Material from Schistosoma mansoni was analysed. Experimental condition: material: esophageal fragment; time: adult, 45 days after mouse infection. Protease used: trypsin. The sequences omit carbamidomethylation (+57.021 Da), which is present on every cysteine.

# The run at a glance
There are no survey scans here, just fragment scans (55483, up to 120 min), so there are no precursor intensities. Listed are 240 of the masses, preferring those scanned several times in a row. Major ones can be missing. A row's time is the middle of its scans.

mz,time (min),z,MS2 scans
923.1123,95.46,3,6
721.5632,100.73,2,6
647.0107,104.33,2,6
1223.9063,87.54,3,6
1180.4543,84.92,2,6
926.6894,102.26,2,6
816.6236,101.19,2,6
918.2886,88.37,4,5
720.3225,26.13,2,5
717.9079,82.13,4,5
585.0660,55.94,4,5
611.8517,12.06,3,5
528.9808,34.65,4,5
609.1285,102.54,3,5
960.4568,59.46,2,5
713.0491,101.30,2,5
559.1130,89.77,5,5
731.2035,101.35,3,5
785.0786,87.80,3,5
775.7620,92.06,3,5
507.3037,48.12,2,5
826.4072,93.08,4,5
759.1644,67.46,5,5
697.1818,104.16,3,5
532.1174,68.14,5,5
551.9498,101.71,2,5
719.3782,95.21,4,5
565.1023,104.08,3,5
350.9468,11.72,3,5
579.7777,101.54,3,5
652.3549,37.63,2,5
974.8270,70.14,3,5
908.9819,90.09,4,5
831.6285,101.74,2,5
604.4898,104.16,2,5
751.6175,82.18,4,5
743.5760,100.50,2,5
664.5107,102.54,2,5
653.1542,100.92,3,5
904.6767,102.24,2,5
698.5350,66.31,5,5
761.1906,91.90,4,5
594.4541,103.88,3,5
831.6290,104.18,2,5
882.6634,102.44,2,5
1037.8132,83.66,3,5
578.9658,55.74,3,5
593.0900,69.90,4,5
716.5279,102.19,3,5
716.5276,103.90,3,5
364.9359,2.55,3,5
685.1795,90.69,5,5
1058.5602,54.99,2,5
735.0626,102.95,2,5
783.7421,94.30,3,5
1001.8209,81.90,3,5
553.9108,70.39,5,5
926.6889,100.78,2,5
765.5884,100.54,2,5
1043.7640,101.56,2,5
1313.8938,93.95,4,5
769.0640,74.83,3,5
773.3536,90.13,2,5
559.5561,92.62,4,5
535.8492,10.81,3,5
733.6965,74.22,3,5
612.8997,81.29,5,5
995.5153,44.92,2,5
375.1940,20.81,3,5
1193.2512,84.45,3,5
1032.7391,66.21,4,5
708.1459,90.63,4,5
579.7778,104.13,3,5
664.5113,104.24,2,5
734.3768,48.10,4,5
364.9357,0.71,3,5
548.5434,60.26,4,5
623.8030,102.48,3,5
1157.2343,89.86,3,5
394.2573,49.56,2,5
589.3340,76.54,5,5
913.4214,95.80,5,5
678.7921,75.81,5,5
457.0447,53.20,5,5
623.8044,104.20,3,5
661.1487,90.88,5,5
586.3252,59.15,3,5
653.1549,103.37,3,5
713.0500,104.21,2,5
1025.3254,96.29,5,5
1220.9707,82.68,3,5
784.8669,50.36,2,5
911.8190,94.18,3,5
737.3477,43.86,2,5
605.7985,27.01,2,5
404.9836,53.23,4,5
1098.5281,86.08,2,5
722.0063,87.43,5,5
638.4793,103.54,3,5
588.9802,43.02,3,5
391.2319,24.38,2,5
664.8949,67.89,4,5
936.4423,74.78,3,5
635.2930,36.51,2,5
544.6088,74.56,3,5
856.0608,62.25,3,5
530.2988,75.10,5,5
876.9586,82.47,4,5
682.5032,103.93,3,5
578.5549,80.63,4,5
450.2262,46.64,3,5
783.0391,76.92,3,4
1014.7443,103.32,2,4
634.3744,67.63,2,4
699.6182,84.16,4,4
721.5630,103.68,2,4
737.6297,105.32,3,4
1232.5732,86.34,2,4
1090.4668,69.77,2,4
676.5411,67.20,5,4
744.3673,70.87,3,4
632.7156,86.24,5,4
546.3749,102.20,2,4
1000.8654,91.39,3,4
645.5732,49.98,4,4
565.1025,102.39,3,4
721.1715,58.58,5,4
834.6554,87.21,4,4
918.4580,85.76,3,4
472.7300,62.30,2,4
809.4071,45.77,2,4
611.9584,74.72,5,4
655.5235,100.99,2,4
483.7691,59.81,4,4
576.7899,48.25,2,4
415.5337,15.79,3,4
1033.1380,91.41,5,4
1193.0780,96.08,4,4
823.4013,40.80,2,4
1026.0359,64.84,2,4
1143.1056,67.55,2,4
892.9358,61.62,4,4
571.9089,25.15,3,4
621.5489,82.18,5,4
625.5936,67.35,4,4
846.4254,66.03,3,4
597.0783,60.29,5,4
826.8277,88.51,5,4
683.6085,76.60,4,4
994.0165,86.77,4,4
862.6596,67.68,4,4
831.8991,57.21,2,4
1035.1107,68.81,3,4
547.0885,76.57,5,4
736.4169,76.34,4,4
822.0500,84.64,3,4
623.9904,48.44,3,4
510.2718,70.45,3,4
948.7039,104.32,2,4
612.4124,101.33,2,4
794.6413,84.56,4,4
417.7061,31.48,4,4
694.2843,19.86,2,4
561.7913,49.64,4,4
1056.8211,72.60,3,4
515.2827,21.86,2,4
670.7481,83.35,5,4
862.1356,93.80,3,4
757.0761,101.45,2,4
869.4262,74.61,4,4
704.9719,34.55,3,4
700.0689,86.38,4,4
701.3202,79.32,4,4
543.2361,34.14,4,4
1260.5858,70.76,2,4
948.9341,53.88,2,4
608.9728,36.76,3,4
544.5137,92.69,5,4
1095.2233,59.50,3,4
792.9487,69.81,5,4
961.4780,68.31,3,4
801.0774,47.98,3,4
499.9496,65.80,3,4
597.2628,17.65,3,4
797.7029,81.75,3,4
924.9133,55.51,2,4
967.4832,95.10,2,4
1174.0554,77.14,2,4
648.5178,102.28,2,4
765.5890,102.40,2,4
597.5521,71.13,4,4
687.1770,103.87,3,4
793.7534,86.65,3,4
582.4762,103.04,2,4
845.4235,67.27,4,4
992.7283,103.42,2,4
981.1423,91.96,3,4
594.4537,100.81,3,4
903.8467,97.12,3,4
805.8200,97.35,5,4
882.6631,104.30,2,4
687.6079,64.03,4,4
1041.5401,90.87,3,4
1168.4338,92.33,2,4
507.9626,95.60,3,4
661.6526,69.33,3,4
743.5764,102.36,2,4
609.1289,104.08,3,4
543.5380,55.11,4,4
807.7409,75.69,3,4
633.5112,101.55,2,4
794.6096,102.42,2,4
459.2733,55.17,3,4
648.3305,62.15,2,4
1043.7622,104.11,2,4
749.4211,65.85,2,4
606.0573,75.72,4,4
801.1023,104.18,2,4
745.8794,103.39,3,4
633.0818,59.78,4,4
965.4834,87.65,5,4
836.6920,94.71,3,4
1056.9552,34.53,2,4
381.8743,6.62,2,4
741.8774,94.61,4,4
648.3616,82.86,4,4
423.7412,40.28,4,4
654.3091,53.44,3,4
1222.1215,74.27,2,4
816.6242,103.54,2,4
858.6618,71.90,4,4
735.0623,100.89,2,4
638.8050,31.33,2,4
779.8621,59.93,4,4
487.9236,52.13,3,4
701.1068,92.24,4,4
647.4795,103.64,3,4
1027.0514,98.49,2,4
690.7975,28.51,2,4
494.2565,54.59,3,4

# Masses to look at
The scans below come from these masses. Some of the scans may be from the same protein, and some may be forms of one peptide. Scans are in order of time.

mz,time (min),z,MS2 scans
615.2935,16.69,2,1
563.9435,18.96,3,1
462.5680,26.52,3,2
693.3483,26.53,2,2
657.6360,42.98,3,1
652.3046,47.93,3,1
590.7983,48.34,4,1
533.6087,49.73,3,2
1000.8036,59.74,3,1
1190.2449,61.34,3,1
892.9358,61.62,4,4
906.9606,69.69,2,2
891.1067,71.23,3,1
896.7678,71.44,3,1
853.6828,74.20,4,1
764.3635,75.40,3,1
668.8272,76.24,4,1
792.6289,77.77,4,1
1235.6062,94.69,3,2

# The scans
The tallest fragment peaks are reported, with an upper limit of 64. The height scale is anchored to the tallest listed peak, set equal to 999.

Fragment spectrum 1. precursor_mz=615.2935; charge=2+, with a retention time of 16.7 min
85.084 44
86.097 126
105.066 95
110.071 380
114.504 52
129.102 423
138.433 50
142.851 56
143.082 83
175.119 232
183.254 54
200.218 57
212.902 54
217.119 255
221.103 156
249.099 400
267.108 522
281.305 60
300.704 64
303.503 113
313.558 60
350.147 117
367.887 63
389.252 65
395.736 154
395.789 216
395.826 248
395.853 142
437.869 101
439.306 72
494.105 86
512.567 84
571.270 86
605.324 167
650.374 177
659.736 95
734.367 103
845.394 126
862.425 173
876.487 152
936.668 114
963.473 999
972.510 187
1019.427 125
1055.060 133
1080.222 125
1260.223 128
ID: EHTQESETLR
Posterior probability: 0.99
Source protein: Putative rab (A0A3Q0KCU2)
Fragment annotation: immonium L/I = 86.097; immonium H = 110.071; y(1)+ = 175.119; b(2)-H2O+ = 249.099; b(2)+ = 267.108; b(3)-H2O+ = 350.147; y(3)+ = 389.252; y(5)+ = 605.324; y(6)+ = 734.367; y(7)-NH3+ = 845.394; y(7)+ = 862.425; y(8)+ = 963.473

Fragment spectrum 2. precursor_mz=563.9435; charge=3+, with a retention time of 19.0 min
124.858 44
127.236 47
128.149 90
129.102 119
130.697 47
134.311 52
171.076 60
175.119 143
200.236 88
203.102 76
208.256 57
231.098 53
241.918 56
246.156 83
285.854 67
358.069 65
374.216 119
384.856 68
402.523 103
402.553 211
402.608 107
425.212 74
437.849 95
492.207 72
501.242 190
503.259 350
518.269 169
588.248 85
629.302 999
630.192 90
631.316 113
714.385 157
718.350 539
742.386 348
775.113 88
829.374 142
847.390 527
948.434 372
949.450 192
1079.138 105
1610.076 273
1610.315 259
ID: RTNEQLTESQEQAR
Posterior probability: 0.99
Source protein: Putative rab (A0A3Q0KCU2)
Fragment annotation: y(1)+ = 175.119; TE-CO internal = 203.102; TE internal = 231.098; y(2)+ = 246.156; y(3)+ = 374.216; b(4)+ = 501.242; y(4)+ = 503.259; b(5)+ = 629.302; y(5)+ = 631.316; a(6)+ = 714.385; y(6)+ = 718.350; b(6)+ = 742.386; y(7)-H2O+ = 829.374; y(7)+ = 847.390; y(8)+ = 948.434

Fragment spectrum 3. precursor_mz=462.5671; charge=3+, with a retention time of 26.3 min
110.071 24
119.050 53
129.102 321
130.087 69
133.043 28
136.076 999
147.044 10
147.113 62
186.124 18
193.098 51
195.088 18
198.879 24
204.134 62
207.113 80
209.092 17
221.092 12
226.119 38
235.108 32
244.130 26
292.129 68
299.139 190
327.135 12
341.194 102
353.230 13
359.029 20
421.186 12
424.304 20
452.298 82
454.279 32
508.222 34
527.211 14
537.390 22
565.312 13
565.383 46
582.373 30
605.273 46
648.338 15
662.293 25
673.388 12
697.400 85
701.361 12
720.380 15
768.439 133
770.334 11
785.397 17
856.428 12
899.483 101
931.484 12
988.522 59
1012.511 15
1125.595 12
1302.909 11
ID: YYAGYADKIHGK
Posterior probability: 0.99
Source protein: Aldehyde dehydrogenase,putative (G4LWI3)
Fragment annotation: immonium H = 110.071; y(1)-H2O+ = 129.102; y(1)-NH3+ = 130.087; immonium Y = 136.076; y(1)+ = 147.113; y(2)-H2O+ = 186.124; GY-CO internal = 193.098; HG internal = 195.088; y(2)+ = 204.134; YA-CO internal = 207.113; GY internal = 221.092; YA internal = 235.108; DK internal = 244.130; YAG internal = 292.129; a(2)+ = 299.139; b(2)+ = 327.135; y(3)+ = 341.194; y(4)+ = 454.279; y(5)+ = 582.373; y(6)+ = 697.400; y(7)+ = 768.439; y(9)+ = 988.522
Probably mixed in: RPVVICGPSGCGK [z=3] - b(3)+ = 353.230; y(4)+ = 421.186; b(4)+ = 452.298; y(5)+ = 508.222; b(5)+ = 565.383; y(6)+ = 605.273; y(7)+ = 662.293

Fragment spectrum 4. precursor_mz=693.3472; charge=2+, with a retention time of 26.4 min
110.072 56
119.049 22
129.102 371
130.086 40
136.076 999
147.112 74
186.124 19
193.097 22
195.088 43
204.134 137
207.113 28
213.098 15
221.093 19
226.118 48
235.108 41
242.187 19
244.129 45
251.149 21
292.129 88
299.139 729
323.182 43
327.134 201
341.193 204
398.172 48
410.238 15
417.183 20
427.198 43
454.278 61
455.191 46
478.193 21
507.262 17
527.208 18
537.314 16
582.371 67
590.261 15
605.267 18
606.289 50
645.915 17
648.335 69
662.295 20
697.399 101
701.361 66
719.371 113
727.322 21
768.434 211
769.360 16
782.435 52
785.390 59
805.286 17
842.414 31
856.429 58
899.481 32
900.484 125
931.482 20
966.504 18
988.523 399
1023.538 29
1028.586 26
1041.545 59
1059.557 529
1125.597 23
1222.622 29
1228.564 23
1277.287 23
Same neutral mass as scan 3, at another charge and at about the same time. Shared peaks include that scan's y(1)+, y(2)+, y(3)+, y(4)+, y(5)+, y(6)+, y(7)+ and y(9)+.
ID: YYAGYADKIHGK
Posterior probability: 0.99
Source protein: Aldehyde dehydrogenase,putative (G4LWI3)
Fragment annotation: immonium H = 110.072; y(1)-H2O+ = 129.102; y(1)-NH3+ = 130.086; immonium Y = 136.076; y(1)+ = 147.112; y(2)-H2O+ = 186.124; GY-CO internal = 193.097; HG internal = 195.088; y(2)+ = 204.134; YA-CO internal = 207.113; GY internal = 221.093; YA internal = 235.108; KI internal = 242.187; DK internal = 244.129; IH internal = 251.149; YAG internal = 292.129; a(2)+ = 299.139; y(3)-H2O+ = 323.182; b(2)+ = 327.134; y(3)+ = 341.193; b(3)+ = 398.172; a(4)+ = 427.198; y(4)+ = 454.278; b(4)+ = 455.191; y(5)+ = 582.371; y(6)+ = 697.399; y(7)+ = 768.434; y(9)+ = 988.523; y(10)-H2O+ = 1041.545; y(10)+ = 1059.557; y(11)+ = 1222.622
Probably mixed in: RPVVICGPSGCGK [z=2] - y(6)+ = 605.267; y(7)+ = 662.295; b(7)+ = 782.435; b(10)+ = 1023.538

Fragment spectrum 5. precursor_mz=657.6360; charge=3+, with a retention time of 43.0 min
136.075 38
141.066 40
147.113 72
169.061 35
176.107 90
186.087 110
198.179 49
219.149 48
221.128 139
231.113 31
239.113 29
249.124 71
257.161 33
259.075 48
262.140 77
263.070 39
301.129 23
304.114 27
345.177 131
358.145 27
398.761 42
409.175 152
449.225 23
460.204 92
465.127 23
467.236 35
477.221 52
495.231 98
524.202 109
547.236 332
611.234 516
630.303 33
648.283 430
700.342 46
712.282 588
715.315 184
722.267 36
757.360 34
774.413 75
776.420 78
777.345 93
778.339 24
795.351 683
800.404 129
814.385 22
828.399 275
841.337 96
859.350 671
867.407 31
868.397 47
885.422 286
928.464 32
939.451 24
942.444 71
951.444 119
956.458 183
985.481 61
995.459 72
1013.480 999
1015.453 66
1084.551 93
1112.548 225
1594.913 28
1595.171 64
ID: ANATHYGLGAGVFTSDM[+15.9949]DK
Posterior probability: 0.99
Source protein: Aldehyde dehydrogenase,putative (G4LWI3)
Fragment annotation: immonium Y = 136.075; y(1)+ = 147.113; b(2)-NH3+ = 169.061; b(2)+ = 186.087; FT-CO internal = 221.128; FT-H2O internal = 231.113; b(3)-H2O+ = 239.113; FT internal = 249.124; y(2)+ = 262.140; DM[+15.9949] internal = 263.070; HY internal = 301.129; TSD internal = 304.114; y(3)-CH4SO+ = 345.177; y(3)+ = 409.175; y(4)-CH4SO+ = 460.204; SDM[+15.9949]D internal = 465.127; a(5)+ = 467.236; b(5)-H2O+ = 477.221; b(5)+ = 495.231; y(4)+ = 524.202; y(5)-CH4SO+ = 547.236; y(5)+ = 611.234; y(6)-CH4SO+ = 648.283; y(6)+ = 712.282; b(7)+ = 715.315; y(7)-CH4SO+ = 795.351; a(8)+ = 800.404; b(8)+ = 828.399; y(7)-H2O+ = 841.337; y(7)+ = 859.350; b(9)-H2O+ = 867.407; b(9)-NH3+ = 868.397; b(9)+ = 885.422; a(10)+ = 928.464; y(9)-CH4SO+ = 951.444; b(10)+ = 956.458; a(11)+ = 985.481; b(11)+ = 1013.480; a(12)+ = 1084.551; b(12)+ = 1112.548

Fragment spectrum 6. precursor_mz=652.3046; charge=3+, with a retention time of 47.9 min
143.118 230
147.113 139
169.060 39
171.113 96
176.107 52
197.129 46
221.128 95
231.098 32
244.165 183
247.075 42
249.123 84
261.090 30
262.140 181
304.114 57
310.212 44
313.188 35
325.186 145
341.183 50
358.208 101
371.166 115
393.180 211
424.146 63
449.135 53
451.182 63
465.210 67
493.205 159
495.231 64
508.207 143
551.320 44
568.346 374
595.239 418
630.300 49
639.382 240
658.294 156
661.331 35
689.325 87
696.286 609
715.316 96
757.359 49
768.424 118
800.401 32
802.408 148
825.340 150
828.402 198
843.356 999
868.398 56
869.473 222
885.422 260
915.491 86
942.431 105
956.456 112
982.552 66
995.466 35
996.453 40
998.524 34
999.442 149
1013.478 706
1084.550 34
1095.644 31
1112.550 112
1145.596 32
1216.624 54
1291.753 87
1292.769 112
Relative to scan 5, this peptide measures about 15.99 Da lighter. The peaks in common include that scan's b(7)+, b(8)+, b(9)+, b(10)+, b(11)+, b(12)+, y(1)+ and y(2)+. Shifted by that mass: that scan's y(3)+ to 393.180, y(4)+ to 508.207, y(5)+ to 595.239, y(6)+ to 696.286, y(7)+ to 843.356.
ID: ANATHYGLGAGVFTSDMDK
Posterior probability: 0.99
Source protein: Aldehyde dehydrogenase,putative (G4LWI3)
Fragment annotation: y(1)+ = 147.113; b(2)-NH3+ = 169.060; FT-CO internal = 221.128; DM internal = 247.075; FT internal = 249.123; y(2)+ = 262.140; TSD internal = 304.114; y(3)+ = 393.180; SDMD internal = 449.135; FTSD internal = 451.182; b(5)+ = 495.231; y(4)+ = 508.207; y(5)+ = 595.239; a(6)+ = 630.300; b(6)+ = 658.294; y(6)+ = 696.286; b(7)+ = 715.316; a(8)+ = 800.401; y(7)-H2O+ = 825.340; b(8)+ = 828.402; y(7)+ = 843.356; b(9)-NH3+ = 868.398; b(9)+ = 885.422; y(8)+ = 942.431; b(10)+ = 956.456; b(11)-H2O+ = 995.466; b(11)-NH3+ = 996.453; y(9)+ = 999.442; b(11)+ = 1013.478; a(12)+ = 1084.550; b(12)+ = 1112.550
Probably mixed in: VAPEEHPVLLTEAPLNPK [z=3] - b(2)+ = 171.113; y(2)+ = 244.165; y(3)+ = 358.208; y(5)+ = 568.346; y(6)+ = 639.382; y(7)+ = 768.424; y(8)+ = 869.473; y(9)+ = 982.552; y(10)+ = 1095.644; y(12)+ = 1291.753

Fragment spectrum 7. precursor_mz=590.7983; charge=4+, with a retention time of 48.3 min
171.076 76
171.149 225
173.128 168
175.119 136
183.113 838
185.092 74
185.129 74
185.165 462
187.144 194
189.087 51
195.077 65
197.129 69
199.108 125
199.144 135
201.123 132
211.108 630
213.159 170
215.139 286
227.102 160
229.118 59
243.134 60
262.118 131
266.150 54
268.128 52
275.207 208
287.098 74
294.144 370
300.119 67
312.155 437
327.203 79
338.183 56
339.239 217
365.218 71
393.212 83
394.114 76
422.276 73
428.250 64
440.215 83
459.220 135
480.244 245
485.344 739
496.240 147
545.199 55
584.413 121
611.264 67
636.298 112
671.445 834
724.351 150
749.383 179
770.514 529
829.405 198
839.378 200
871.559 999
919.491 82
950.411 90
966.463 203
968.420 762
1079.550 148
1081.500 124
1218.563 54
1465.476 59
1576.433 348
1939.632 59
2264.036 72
ID: VVQTLDPENDGIIHYEDFKK
Posterior probability: 0.90
Source protein: Putative rab (A0A3Q0KCU2)
Fragment annotation: a(2)+ = 171.149; b(2)+ = 199.144; y(2)+ = 275.207; b(3)+ = 327.203; y(3)+ = 422.276; b(4)+ = 428.250; y(6)+ = 829.405; y(7)+ = 966.463; y(8)+ = 1079.550
Probably mixed in: VLEDIDSFDK [z=2] - b(2)+ = 213.159; y(4)+ = 496.240; y(5)+ = 611.264; y(6)+ = 724.351; y(7)+ = 839.378; y(8)+ = 968.420; y(9)+ = 1081.500

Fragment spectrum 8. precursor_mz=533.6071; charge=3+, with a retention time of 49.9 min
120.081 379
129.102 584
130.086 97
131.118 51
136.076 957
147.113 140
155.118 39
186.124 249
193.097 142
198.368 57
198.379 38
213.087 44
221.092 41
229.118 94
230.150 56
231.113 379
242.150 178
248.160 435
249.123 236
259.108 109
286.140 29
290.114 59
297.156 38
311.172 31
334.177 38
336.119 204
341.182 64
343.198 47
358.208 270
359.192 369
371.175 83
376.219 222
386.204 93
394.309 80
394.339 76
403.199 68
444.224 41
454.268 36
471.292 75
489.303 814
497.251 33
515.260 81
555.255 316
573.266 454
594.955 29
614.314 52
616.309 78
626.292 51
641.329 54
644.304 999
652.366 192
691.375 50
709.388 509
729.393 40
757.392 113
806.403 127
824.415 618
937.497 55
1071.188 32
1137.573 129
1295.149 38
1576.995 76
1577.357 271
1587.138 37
ID: EFGKEALDGYLQTK
Posterior probability: 0.99
Source protein: Aldehyde dehydrogenase,putative (G4LWI3)
Fragment annotation: immonium F = 120.081; y(1)-H2O+ = 129.102; y(1)-NH3+ = 130.086; immonium Y = 136.076; y(1)+ = 147.113; GK internal = 186.124; GY-CO internal = 193.097; GY internal = 221.092; LD internal = 229.118; y(2)-H2O+ = 230.150; LQ internal = 242.150; y(2)+ = 248.160; a(2)+ = 249.123; b(2)-H2O+ = 259.108; LDG internal = 286.140; GYL internal = 334.177; DGY internal = 336.119; LQT internal = 343.198; y(3)-H2O+ = 358.208; y(3)-NH3+ = 359.192; y(3)+ = 376.219; GKEA internal = 386.204; b(4)-H2O+ = 444.224; y(4)-H2O+ = 471.292; y(4)+ = 489.303; b(5)-H2O+ = 573.266; b(6)-H2O+ = 644.304; y(5)+ = 652.366; y(6)-H2O+ = 691.375; y(6)+ = 709.388; b(7)-H2O+ = 757.392; y(7)-H2O+ = 806.403; y(7)+ = 824.415; y(8)+ = 937.497; y(10)+ = 1137.573

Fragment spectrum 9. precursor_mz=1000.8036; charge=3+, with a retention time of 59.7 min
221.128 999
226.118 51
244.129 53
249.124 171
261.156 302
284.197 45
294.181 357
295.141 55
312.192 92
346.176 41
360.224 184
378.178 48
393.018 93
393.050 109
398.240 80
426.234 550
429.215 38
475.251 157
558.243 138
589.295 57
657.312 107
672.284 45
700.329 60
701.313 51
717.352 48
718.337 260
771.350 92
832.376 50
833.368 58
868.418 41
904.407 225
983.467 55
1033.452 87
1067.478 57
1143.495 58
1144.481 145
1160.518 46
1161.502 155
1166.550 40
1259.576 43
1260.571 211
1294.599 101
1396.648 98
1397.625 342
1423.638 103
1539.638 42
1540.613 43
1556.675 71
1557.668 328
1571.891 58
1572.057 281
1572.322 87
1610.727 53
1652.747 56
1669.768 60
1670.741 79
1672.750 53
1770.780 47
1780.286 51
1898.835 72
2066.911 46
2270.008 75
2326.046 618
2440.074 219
ID: TFPTINPTTEEVICHVQEADQ[+0.9840]NDVNK
Posterior probability: 0.60
Also possible: TFPTINPTTEEVICHVQEADQN[+0.9840]DVNK (0.40)
These differ only in where the modification sits.
Source protein: Aldehyde dehydrogenase,putative (G4LWI3)
Fragment annotation (best match): a(2)+ = 221.128; y(2)-NH3+ = 244.129; b(2)+ = 249.124; y(2)+ = 261.156; PTI-H2O internal = 294.181; PTI internal = 312.192; b(3)+ = 346.176; y(3)+ = 360.224; PTIN internal = 426.234; b(4)-H2O+ = 429.215; y(4)+ = 475.251; PTTEE internal = 558.243; y(5)+ = 589.295; PTTEEV internal = 657.312; y(6)-H2O+ = 700.329; y(6)-NH3+ = 701.313; y(6)+ = 718.337; y(7)+ = 833.368; y(8)+ = 904.407; y(9)+ = 1033.452; y(10)-H2O+ = 1143.495; y(10)-NH3+ = 1144.481; y(10)+ = 1161.502; y(11)+ = 1260.571; y(12)+ = 1397.625; y(13)-H2O+ = 1539.638; y(13)+ = 1557.668; y(14)-H2O+ = 1652.747; y(14)+ = 1670.741; y(16)+ = 1898.835

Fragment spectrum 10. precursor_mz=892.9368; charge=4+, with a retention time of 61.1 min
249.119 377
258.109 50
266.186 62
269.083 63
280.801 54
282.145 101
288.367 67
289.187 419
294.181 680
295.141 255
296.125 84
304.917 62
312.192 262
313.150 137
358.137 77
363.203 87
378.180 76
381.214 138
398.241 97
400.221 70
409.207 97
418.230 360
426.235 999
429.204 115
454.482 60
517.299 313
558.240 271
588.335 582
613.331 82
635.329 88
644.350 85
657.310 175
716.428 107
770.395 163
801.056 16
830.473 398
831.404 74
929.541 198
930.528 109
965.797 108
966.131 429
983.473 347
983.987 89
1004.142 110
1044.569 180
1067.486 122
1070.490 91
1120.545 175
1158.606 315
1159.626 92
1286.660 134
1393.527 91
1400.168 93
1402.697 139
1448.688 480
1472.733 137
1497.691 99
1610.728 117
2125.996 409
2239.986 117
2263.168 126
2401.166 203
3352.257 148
ID: TFPTINPTTEEVICHVQEADQNDVNKAVEAAK
Posterior probability: 0.90
Source protein: Aldehyde dehydrogenase,putative (G4LWI3)
Fragment annotation: y(3)+ = 289.187; PTI-H2O internal = 294.181; NPT-H2O internal = 295.141; PTI internal = 312.192; NPT internal = 313.150; DQN internal = 358.137; y(4)-H2O+ = 400.221; y(4)+ = 418.230; PTIN internal = 426.235; y(5)+ = 517.299; PTTEE internal = 558.240; y(6)+ = 588.335; y(12)-NH3++ = 635.329; PTTEEV internal = 657.310; y(7)+ = 716.428; y(8)+ = 830.473; y(9)+ = 929.541; y(26)+++ = 965.797; y(18)++ = 983.473; y(10)+ = 1044.569; y(11)+ = 1158.606; y(12)+ = 1286.660; y(14)+ = 1472.733; y(19)+ = 2125.996

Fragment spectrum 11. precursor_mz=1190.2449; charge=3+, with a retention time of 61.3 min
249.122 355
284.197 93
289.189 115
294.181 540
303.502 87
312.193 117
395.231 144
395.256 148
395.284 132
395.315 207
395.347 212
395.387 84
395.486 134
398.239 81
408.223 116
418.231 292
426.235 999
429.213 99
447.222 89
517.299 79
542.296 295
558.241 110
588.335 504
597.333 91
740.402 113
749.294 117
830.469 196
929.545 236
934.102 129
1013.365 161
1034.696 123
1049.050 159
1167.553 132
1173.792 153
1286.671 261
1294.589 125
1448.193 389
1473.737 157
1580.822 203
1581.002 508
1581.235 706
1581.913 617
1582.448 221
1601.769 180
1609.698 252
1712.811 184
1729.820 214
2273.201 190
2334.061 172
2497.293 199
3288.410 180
The same neutral mass as scan 10, in a different charge state and at about the same time. The peaks in common include scan 10's y(3)+, y(4)+, y(5)+, y(6)+, y(8)+, y(9)+ and y(12)+.
ID: TFPTINPTTEEVICHVQEADQNDVNKAVEAAK
Posterior probability: 0.90
Source protein: Aldehyde dehydrogenase,putative (G4LWI3)
Fragment annotation: b(2)+ = 249.122; y(3)+ = 289.189; PTI-H2O internal = 294.181; PTI internal = 312.193; y(4)+ = 418.231; PTIN internal = 426.235; b(4)-H2O+ = 429.213; b(4)+ = 447.222; y(5)+ = 517.299; b(5)-H2O+ = 542.296; PTTEE internal = 558.241; y(6)+ = 588.335; y(8)+ = 830.469; y(9)+ = 929.545; y(12)+ = 1286.671; y(26)++ = 1448.193; y(15)+ = 1601.769; y(16)-NH3+ = 1712.811; y(16)+ = 1729.820

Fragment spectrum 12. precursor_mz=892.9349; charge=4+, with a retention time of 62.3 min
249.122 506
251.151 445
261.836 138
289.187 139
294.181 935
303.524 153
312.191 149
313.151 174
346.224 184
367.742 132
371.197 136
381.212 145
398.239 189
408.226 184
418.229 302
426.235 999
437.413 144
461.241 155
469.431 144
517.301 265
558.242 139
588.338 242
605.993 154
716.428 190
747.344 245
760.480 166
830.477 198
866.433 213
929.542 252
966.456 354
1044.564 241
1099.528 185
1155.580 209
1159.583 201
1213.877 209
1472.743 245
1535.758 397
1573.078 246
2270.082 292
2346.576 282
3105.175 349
The same neutral mass as scan 11, in a different charge state. Recurring here: that scan's b(2)+, y(3)+, y(4)+, y(5)+, y(6)+, y(8)+ and y(9)+.
ID: TFPTINPTTEEVICHVQEADQNDVNKAVEAAK
Posterior probability: 0.90
Source protein: Aldehyde dehydrogenase,putative (G4LWI3)
Fragment annotation: b(2)+ = 249.122; y(3)+ = 289.187; PTI-H2O internal = 294.181; PTI internal = 312.191; NPT internal = 313.151; y(4)+ = 418.229; PTIN internal = 426.235; y(5)+ = 517.301; PTTEE internal = 558.242; y(6)+ = 588.338; y(7)+ = 716.428; y(8)+ = 830.477; y(9)+ = 929.542; y(10)+ = 1044.564; y(14)+ = 1472.743

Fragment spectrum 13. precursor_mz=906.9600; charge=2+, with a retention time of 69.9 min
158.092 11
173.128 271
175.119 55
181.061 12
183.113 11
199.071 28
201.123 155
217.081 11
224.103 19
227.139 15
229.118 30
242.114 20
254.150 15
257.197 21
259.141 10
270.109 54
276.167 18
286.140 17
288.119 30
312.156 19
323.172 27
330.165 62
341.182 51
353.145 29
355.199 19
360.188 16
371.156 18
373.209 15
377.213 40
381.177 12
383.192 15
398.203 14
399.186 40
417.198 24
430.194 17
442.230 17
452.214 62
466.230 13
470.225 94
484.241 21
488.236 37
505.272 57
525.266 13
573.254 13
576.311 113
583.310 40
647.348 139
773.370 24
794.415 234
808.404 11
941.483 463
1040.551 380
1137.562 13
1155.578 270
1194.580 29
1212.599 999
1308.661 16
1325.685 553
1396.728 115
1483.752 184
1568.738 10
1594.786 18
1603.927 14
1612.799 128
ID: TVESALGDVFFAAQTTR
Posterior probability: 0.99
Source protein: Aldehyde dehydrogenase,putative (G4LWI3)
Fragment annotation: y(1)-NH3+ = 158.092; a(2)+ = 173.128; y(1)+ = 175.119; b(2)-H2O+ = 183.113; ES-H2O internal = 199.071; b(2)+ = 201.123; ES internal = 217.081; VE internal = 229.118; y(2)-NH3+ = 259.141; ESA-H2O internal = 270.109; y(2)+ = 276.167; LGD internal = 286.140; ESA internal = 288.119; b(3)-H2O+ = 312.156; b(3)+ = 330.165; y(3)-NH3+ = 360.188; y(3)+ = 377.213; b(4)-H2O+ = 399.186; b(4)+ = 417.198; b(5)-H2O+ = 470.225; b(5)+ = 488.236; y(4)+ = 505.272; y(5)+ = 576.311; b(6)-H2O+ = 583.310; y(6)+ = 647.348; b(8)+ = 773.370; y(7)+ = 794.415; y(8)+ = 941.483; y(9)+ = 1040.551; y(10)-H2O+ = 1137.562; y(10)+ = 1155.578; y(11)-H2O+ = 1194.580; y(11)+ = 1212.599; y(12)+ = 1325.685; y(13)+ = 1396.728; y(14)+ = 1483.752; y(15)-H2O+ = 1594.786; y(15)+ = 1612.799

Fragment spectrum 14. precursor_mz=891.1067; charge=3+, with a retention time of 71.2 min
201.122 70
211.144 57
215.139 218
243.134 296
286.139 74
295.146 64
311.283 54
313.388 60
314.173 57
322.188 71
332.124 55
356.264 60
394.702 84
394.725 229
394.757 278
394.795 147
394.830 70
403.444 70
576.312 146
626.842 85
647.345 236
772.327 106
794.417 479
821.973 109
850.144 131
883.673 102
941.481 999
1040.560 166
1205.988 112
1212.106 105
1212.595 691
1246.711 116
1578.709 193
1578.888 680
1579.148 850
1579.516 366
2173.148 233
Compared with scan 13, this peptide measures about 858.39 Da heavier. Recurring here: that scan's y(5)+, y(6)+, y(7)+, y(8)+, y(9)+ and y(11)+.
ID: LEAMDNGKTVESALGDVFFAAQTTR
Posterior probability: 0.90
Source protein: Aldehyde dehydrogenase,putative (G4LWI3)
Fragment annotation: TV internal = 201.122; a(2)+ = 215.139; b(2)+ = 243.134; LGD internal = 286.139; FF internal = 295.146; b(3)+ = 314.173; y(5)+ = 576.312; y(6)+ = 647.345; y(7)+ = 794.417; y(8)+ = 941.481; y(9)+ = 1040.560; y(11)+ = 1212.595

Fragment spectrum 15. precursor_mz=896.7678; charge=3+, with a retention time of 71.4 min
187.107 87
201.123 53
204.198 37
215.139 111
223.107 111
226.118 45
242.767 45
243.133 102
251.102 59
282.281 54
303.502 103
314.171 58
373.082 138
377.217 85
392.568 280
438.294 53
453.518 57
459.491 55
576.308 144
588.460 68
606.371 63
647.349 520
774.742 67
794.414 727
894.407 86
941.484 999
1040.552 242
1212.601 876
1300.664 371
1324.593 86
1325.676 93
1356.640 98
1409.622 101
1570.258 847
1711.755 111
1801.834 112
Relative to scan 14, this peptide measures about 16.98 Da heavier. The peaks in common include that scan's b(2)+, b(3)+, y(5)+, y(6)+, y(7)+, y(8)+, y(9)+ and y(11)+.
ID: LEAM[+15.9949]DN[+0.9840]GKTVESALGDVFFAAQTTR
Posterior probability: 0.80
Also possible: LEAM[+15.9949]DNGKTVESALGDVFFAAQTTR at M+1 (0.05)
Deamidation and a 13C precursor both add about 1 Da.
Source protein: Aldehyde dehydrogenase,putative (G4LWI3)
Fragment annotation (best match): TV internal = 201.123; a(2)+ = 215.139; b(2)+ = 243.133; b(3)+ = 314.171; y(3)+ = 377.217; y(5)+ = 576.308; y(6)+ = 647.349; y(7)+ = 794.414; y(8)+ = 941.484; y(9)+ = 1040.552; y(11)+ = 1212.601; y(12)+ = 1325.676

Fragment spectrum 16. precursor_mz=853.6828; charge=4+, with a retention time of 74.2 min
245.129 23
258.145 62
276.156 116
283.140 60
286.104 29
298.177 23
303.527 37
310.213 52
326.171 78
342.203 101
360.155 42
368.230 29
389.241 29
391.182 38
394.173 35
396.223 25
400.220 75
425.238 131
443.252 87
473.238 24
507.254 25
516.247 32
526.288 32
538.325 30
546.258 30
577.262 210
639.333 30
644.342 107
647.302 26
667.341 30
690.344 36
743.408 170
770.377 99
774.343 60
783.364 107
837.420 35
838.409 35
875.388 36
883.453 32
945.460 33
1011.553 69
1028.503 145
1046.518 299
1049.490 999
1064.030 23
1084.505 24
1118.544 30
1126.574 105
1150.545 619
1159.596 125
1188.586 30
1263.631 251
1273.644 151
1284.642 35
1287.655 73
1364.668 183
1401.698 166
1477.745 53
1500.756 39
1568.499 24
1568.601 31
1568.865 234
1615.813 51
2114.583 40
ID: KVGDPFVSDTIQGPQIDNVQFDKIMSYIEK
Posterior probability: 0.99
Source protein: Aldehyde dehydrogenase,putative (G4LWI3)
Fragment annotation: y(2)-H2O+ = 258.145; y(2)+ = 276.156; QGP internal = 283.140; DPF internal = 360.155; y(3)+ = 389.241; IQGP internal = 396.223; b(4)+ = 400.220; b(9)++ = 473.238; PFVSD internal = 546.258; y(5)+ = 639.333; b(6)+ = 644.342; PFVSDT internal = 647.302; PQIDNV internal = 667.341; b(7)+ = 743.408; y(6)+ = 770.377; y(7)+ = 883.453; b(9)+ = 945.460; y(8)+ = 1011.553; b(10)-H2O+ = 1028.503; b(10)+ = 1046.518; y(19)-NH3++ = 1118.544; y(9)+ = 1126.574; b(11)+ = 1159.596; y(10)+ = 1273.644; b(12)+ = 1287.655; y(11)+ = 1401.698; y(12)+ = 1500.756

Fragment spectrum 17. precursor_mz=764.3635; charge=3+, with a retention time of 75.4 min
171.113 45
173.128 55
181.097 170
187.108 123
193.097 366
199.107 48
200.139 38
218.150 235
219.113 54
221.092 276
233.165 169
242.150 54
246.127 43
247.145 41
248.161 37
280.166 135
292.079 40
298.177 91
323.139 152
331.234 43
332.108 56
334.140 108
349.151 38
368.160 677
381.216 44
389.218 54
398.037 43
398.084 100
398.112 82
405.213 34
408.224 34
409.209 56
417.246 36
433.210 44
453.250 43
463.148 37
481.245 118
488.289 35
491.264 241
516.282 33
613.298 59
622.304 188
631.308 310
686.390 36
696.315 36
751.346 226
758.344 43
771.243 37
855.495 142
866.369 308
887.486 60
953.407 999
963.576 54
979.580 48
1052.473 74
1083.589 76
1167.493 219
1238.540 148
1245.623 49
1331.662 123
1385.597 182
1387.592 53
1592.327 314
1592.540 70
ID: GYFIQPTVFADVSDEMCIAK
Posterior probability: 0.99
Source protein: Aldehyde dehydrogenase,putative (G4LWI3)
Fragment annotation: PT-CO internal = 171.113; PT-H2O internal = 181.097; VS internal = 187.108; a(2)+ = 193.097; PT internal = 199.107; y(2)-H2O+ = 200.139; y(2)+ = 218.150; FA internal = 219.113; b(2)+ = 221.092; IQ internal = 242.150; VF internal = 247.145; PTV-H2O internal = 280.166; MC internal = 292.079; PTV internal = 298.177; y(3)+ = 331.234; SDE internal = 332.108; FAD internal = 334.140; b(3)+ = 368.160; FIQ internal = 389.218; VFAD internal = 433.210; a(4)+ = 453.250; SDEM internal = 463.148; b(4)+ = 481.245; y(4)+ = 491.264; PTVFA internal = 516.282; y(5)+ = 622.304; PTVFAD internal = 631.308; y(6)+ = 751.346; y(7)+ = 866.369; y(8)+ = 953.407; y(9)+ = 1052.473; y(10)+ = 1167.493; y(11)+ = 1238.540; y(12)+ = 1385.597

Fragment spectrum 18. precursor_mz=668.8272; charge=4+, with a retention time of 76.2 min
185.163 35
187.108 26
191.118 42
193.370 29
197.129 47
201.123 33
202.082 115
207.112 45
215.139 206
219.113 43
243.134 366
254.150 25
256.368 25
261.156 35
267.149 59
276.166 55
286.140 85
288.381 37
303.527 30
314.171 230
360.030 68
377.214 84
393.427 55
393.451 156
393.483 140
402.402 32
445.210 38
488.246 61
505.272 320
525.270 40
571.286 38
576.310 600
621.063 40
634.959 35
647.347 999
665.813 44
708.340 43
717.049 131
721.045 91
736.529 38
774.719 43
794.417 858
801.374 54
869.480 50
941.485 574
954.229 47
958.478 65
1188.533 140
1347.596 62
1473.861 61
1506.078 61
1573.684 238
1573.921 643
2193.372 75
Against scan 14, the neutral mass is about 0.98 Da heavier. Shared peaks include that scan's b(2)+, b(3)+, y(5)+, y(6)+, y(7)+ and y(8)+.
ID: LEAMDN[+0.9840]GKTVESALGDVFFAAQTTR
Posterior probability: 0.90
Source protein: Aldehyde dehydrogenase,putative (G4LWI3)
Fragment annotation: FA-CO internal = 191.118; TV internal = 201.123; a(2)+ = 215.139; FA internal = 219.113; b(2)+ = 243.134; y(2)+ = 276.166; LGD internal = 286.140; b(3)+ = 314.171; y(3)+ = 377.214; b(4)+ = 445.210; y(4)-NH3+ = 488.246; y(4)+ = 505.272; y(5)+ = 576.310; y(6)+ = 647.347; y(7)+ = 794.417; y(8)+ = 941.485; b(13)+ = 1347.596

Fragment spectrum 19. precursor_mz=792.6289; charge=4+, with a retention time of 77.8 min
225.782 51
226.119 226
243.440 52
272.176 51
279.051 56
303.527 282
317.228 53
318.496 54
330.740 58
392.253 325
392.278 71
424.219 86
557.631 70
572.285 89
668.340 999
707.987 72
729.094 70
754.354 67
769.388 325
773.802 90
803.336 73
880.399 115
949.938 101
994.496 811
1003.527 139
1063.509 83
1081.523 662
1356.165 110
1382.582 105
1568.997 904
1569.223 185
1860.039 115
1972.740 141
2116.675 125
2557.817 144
ID: IAQCVEAGSFWINSYNFVSPQTPFGGYK
Posterior probability: 0.90
Source protein: Aldehyde dehydrogenase,putative (G4LWI3)
Fragment annotation: PQ internal = 226.119; y(4)+ = 424.219; b(5)+ = 572.285; y(6)+ = 668.340; b(7)-H2O+ = 754.354; y(7)+ = 769.388; y(9)+ = 994.496; y(10)+ = 1081.523

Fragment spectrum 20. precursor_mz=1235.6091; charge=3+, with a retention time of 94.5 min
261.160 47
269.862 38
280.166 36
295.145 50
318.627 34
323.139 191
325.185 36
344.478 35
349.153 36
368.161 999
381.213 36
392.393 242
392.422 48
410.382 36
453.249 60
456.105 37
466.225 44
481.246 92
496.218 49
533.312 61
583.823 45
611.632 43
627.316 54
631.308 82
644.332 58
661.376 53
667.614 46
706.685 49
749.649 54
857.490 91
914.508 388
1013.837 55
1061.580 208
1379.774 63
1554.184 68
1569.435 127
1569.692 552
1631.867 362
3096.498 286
Relative to scan 17, the neutral mass is about 1413.74 Da heavier. The peaks in common include scan 17's b(3)+ and b(4)+. Shifted by that mass: scan 17's y(2)+ to 1631.867 (y(14)+ here).
ID: GYFIQPTVFADVSDEMCIAKEEIFGPVQCILK
Posterior probability: 0.90
Source protein: Aldehyde dehydrogenase,putative (G4LWI3)
Fragment annotation: FI internal = 261.160; PVQ internal = 325.185; b(3)+ = 368.161; a(4)+ = 453.249; b(4)+ = 481.246; y(4)+ = 533.312; PTVFAD internal = 631.308; y(5)-NH3+ = 644.332; y(5)+ = 661.376; y(7)+ = 857.490; y(8)+ = 914.508; y(9)+ = 1061.580; y(14)+ = 1631.867; y(27)+ = 3096.498

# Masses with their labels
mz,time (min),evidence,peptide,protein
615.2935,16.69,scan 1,EHTQESETLR,Putative rab (A0A3Q0KCU2)
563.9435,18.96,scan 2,RTNEQLTESQEQAR,Putative rab (A0A3Q0KCU2)
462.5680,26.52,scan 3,YYAGYADKIHGK,"Aldehyde dehydrogenase,putative (G4LWI3)"
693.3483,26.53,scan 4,YYAGYADKIHGK,"Aldehyde dehydrogenase,putative (G4LWI3)"
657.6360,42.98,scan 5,ANATHYGLGAGVFTSDM[+15.9949]DK,"Aldehyde dehydrogenase,putative (G4LWI3)"
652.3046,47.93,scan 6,ANATHYGLGAGVFTSDMDK,"Aldehyde dehydrogenase,putative (G4LWI3)"
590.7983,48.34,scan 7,VVQTLDPENDGIIHYEDFKK,Putative rab (A0A3Q0KCU2)
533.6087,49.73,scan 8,EFGKEALDGYLQTK,"Aldehyde dehydrogenase,putative (G4LWI3)"
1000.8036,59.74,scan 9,TFPTINPTTEEVICHVQEADQ[+0.9840]NDVNK (site uncertain),"Aldehyde dehydrogenase,putative (G4LWI3)"
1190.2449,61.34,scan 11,TFPTINPTTEEVICHVQEADQNDVNKAVEAAK,"Aldehyde dehydrogenase,putative (G4LWI3)"
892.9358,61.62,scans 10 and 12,TFPTINPTTEEVICHVQEADQNDVNKAVEAAK,"Aldehyde dehydrogenase,putative (G4LWI3)"
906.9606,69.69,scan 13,TVESALGDVFFAAQTTR,"Aldehyde dehydrogenase,putative (G4LWI3)"
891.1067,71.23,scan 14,LEAMDNGKTVESALGDVFFAAQTTR,"Aldehyde dehydrogenase,putative (G4LWI3)"
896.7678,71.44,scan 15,LEAM[+15.9949]DN[+0.9840]GKTVESALGDVFFAAQTTR (uncertain),"Aldehyde dehydrogenase,putative (G4LWI3)"
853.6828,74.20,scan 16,KVGDPFVSDTIQGPQIDNVQFDKIMSYIEK,"Aldehyde dehydrogenase,putative (G4LWI3)"
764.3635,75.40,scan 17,GYFIQPTVFADVSDEMCIAK,"Aldehyde dehydrogenase,putative (G4LWI3)"
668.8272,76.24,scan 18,LEAMDN[+0.9840]GKTVESALGDVFFAAQTTR,"Aldehyde dehydrogenase,putative (G4LWI3)"
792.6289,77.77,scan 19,IAQCVEAGSFWINSYNFVSPQTPFGGYK,"Aldehyde dehydrogenase,putative (G4LWI3)"
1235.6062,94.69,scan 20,GYFIQPTVFADVSDEMCIAKEEIFGPVQCILK,"Aldehyde dehydrogenase,putative (G4LWI3)"

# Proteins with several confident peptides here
- Scans 1, 2 and 7: 3 peptides of Putative rab (A0A3Q0KCU2). These scans cover residues 57-76, 281-290 and 323-336 of its 506 residues.
- Scans 3, 4, 5, 6, 8, 9, 10, 11, 12, 13, 14, 15, 16, 17, 18, 19 and 20: 11 peptides of Aldehyde dehydrogenase,putative (G4LWI3). These scans cover residues 29-60, 98-134, 321-350, 369-400, 411-429, 433-460 and 467-480 of its 491 residues.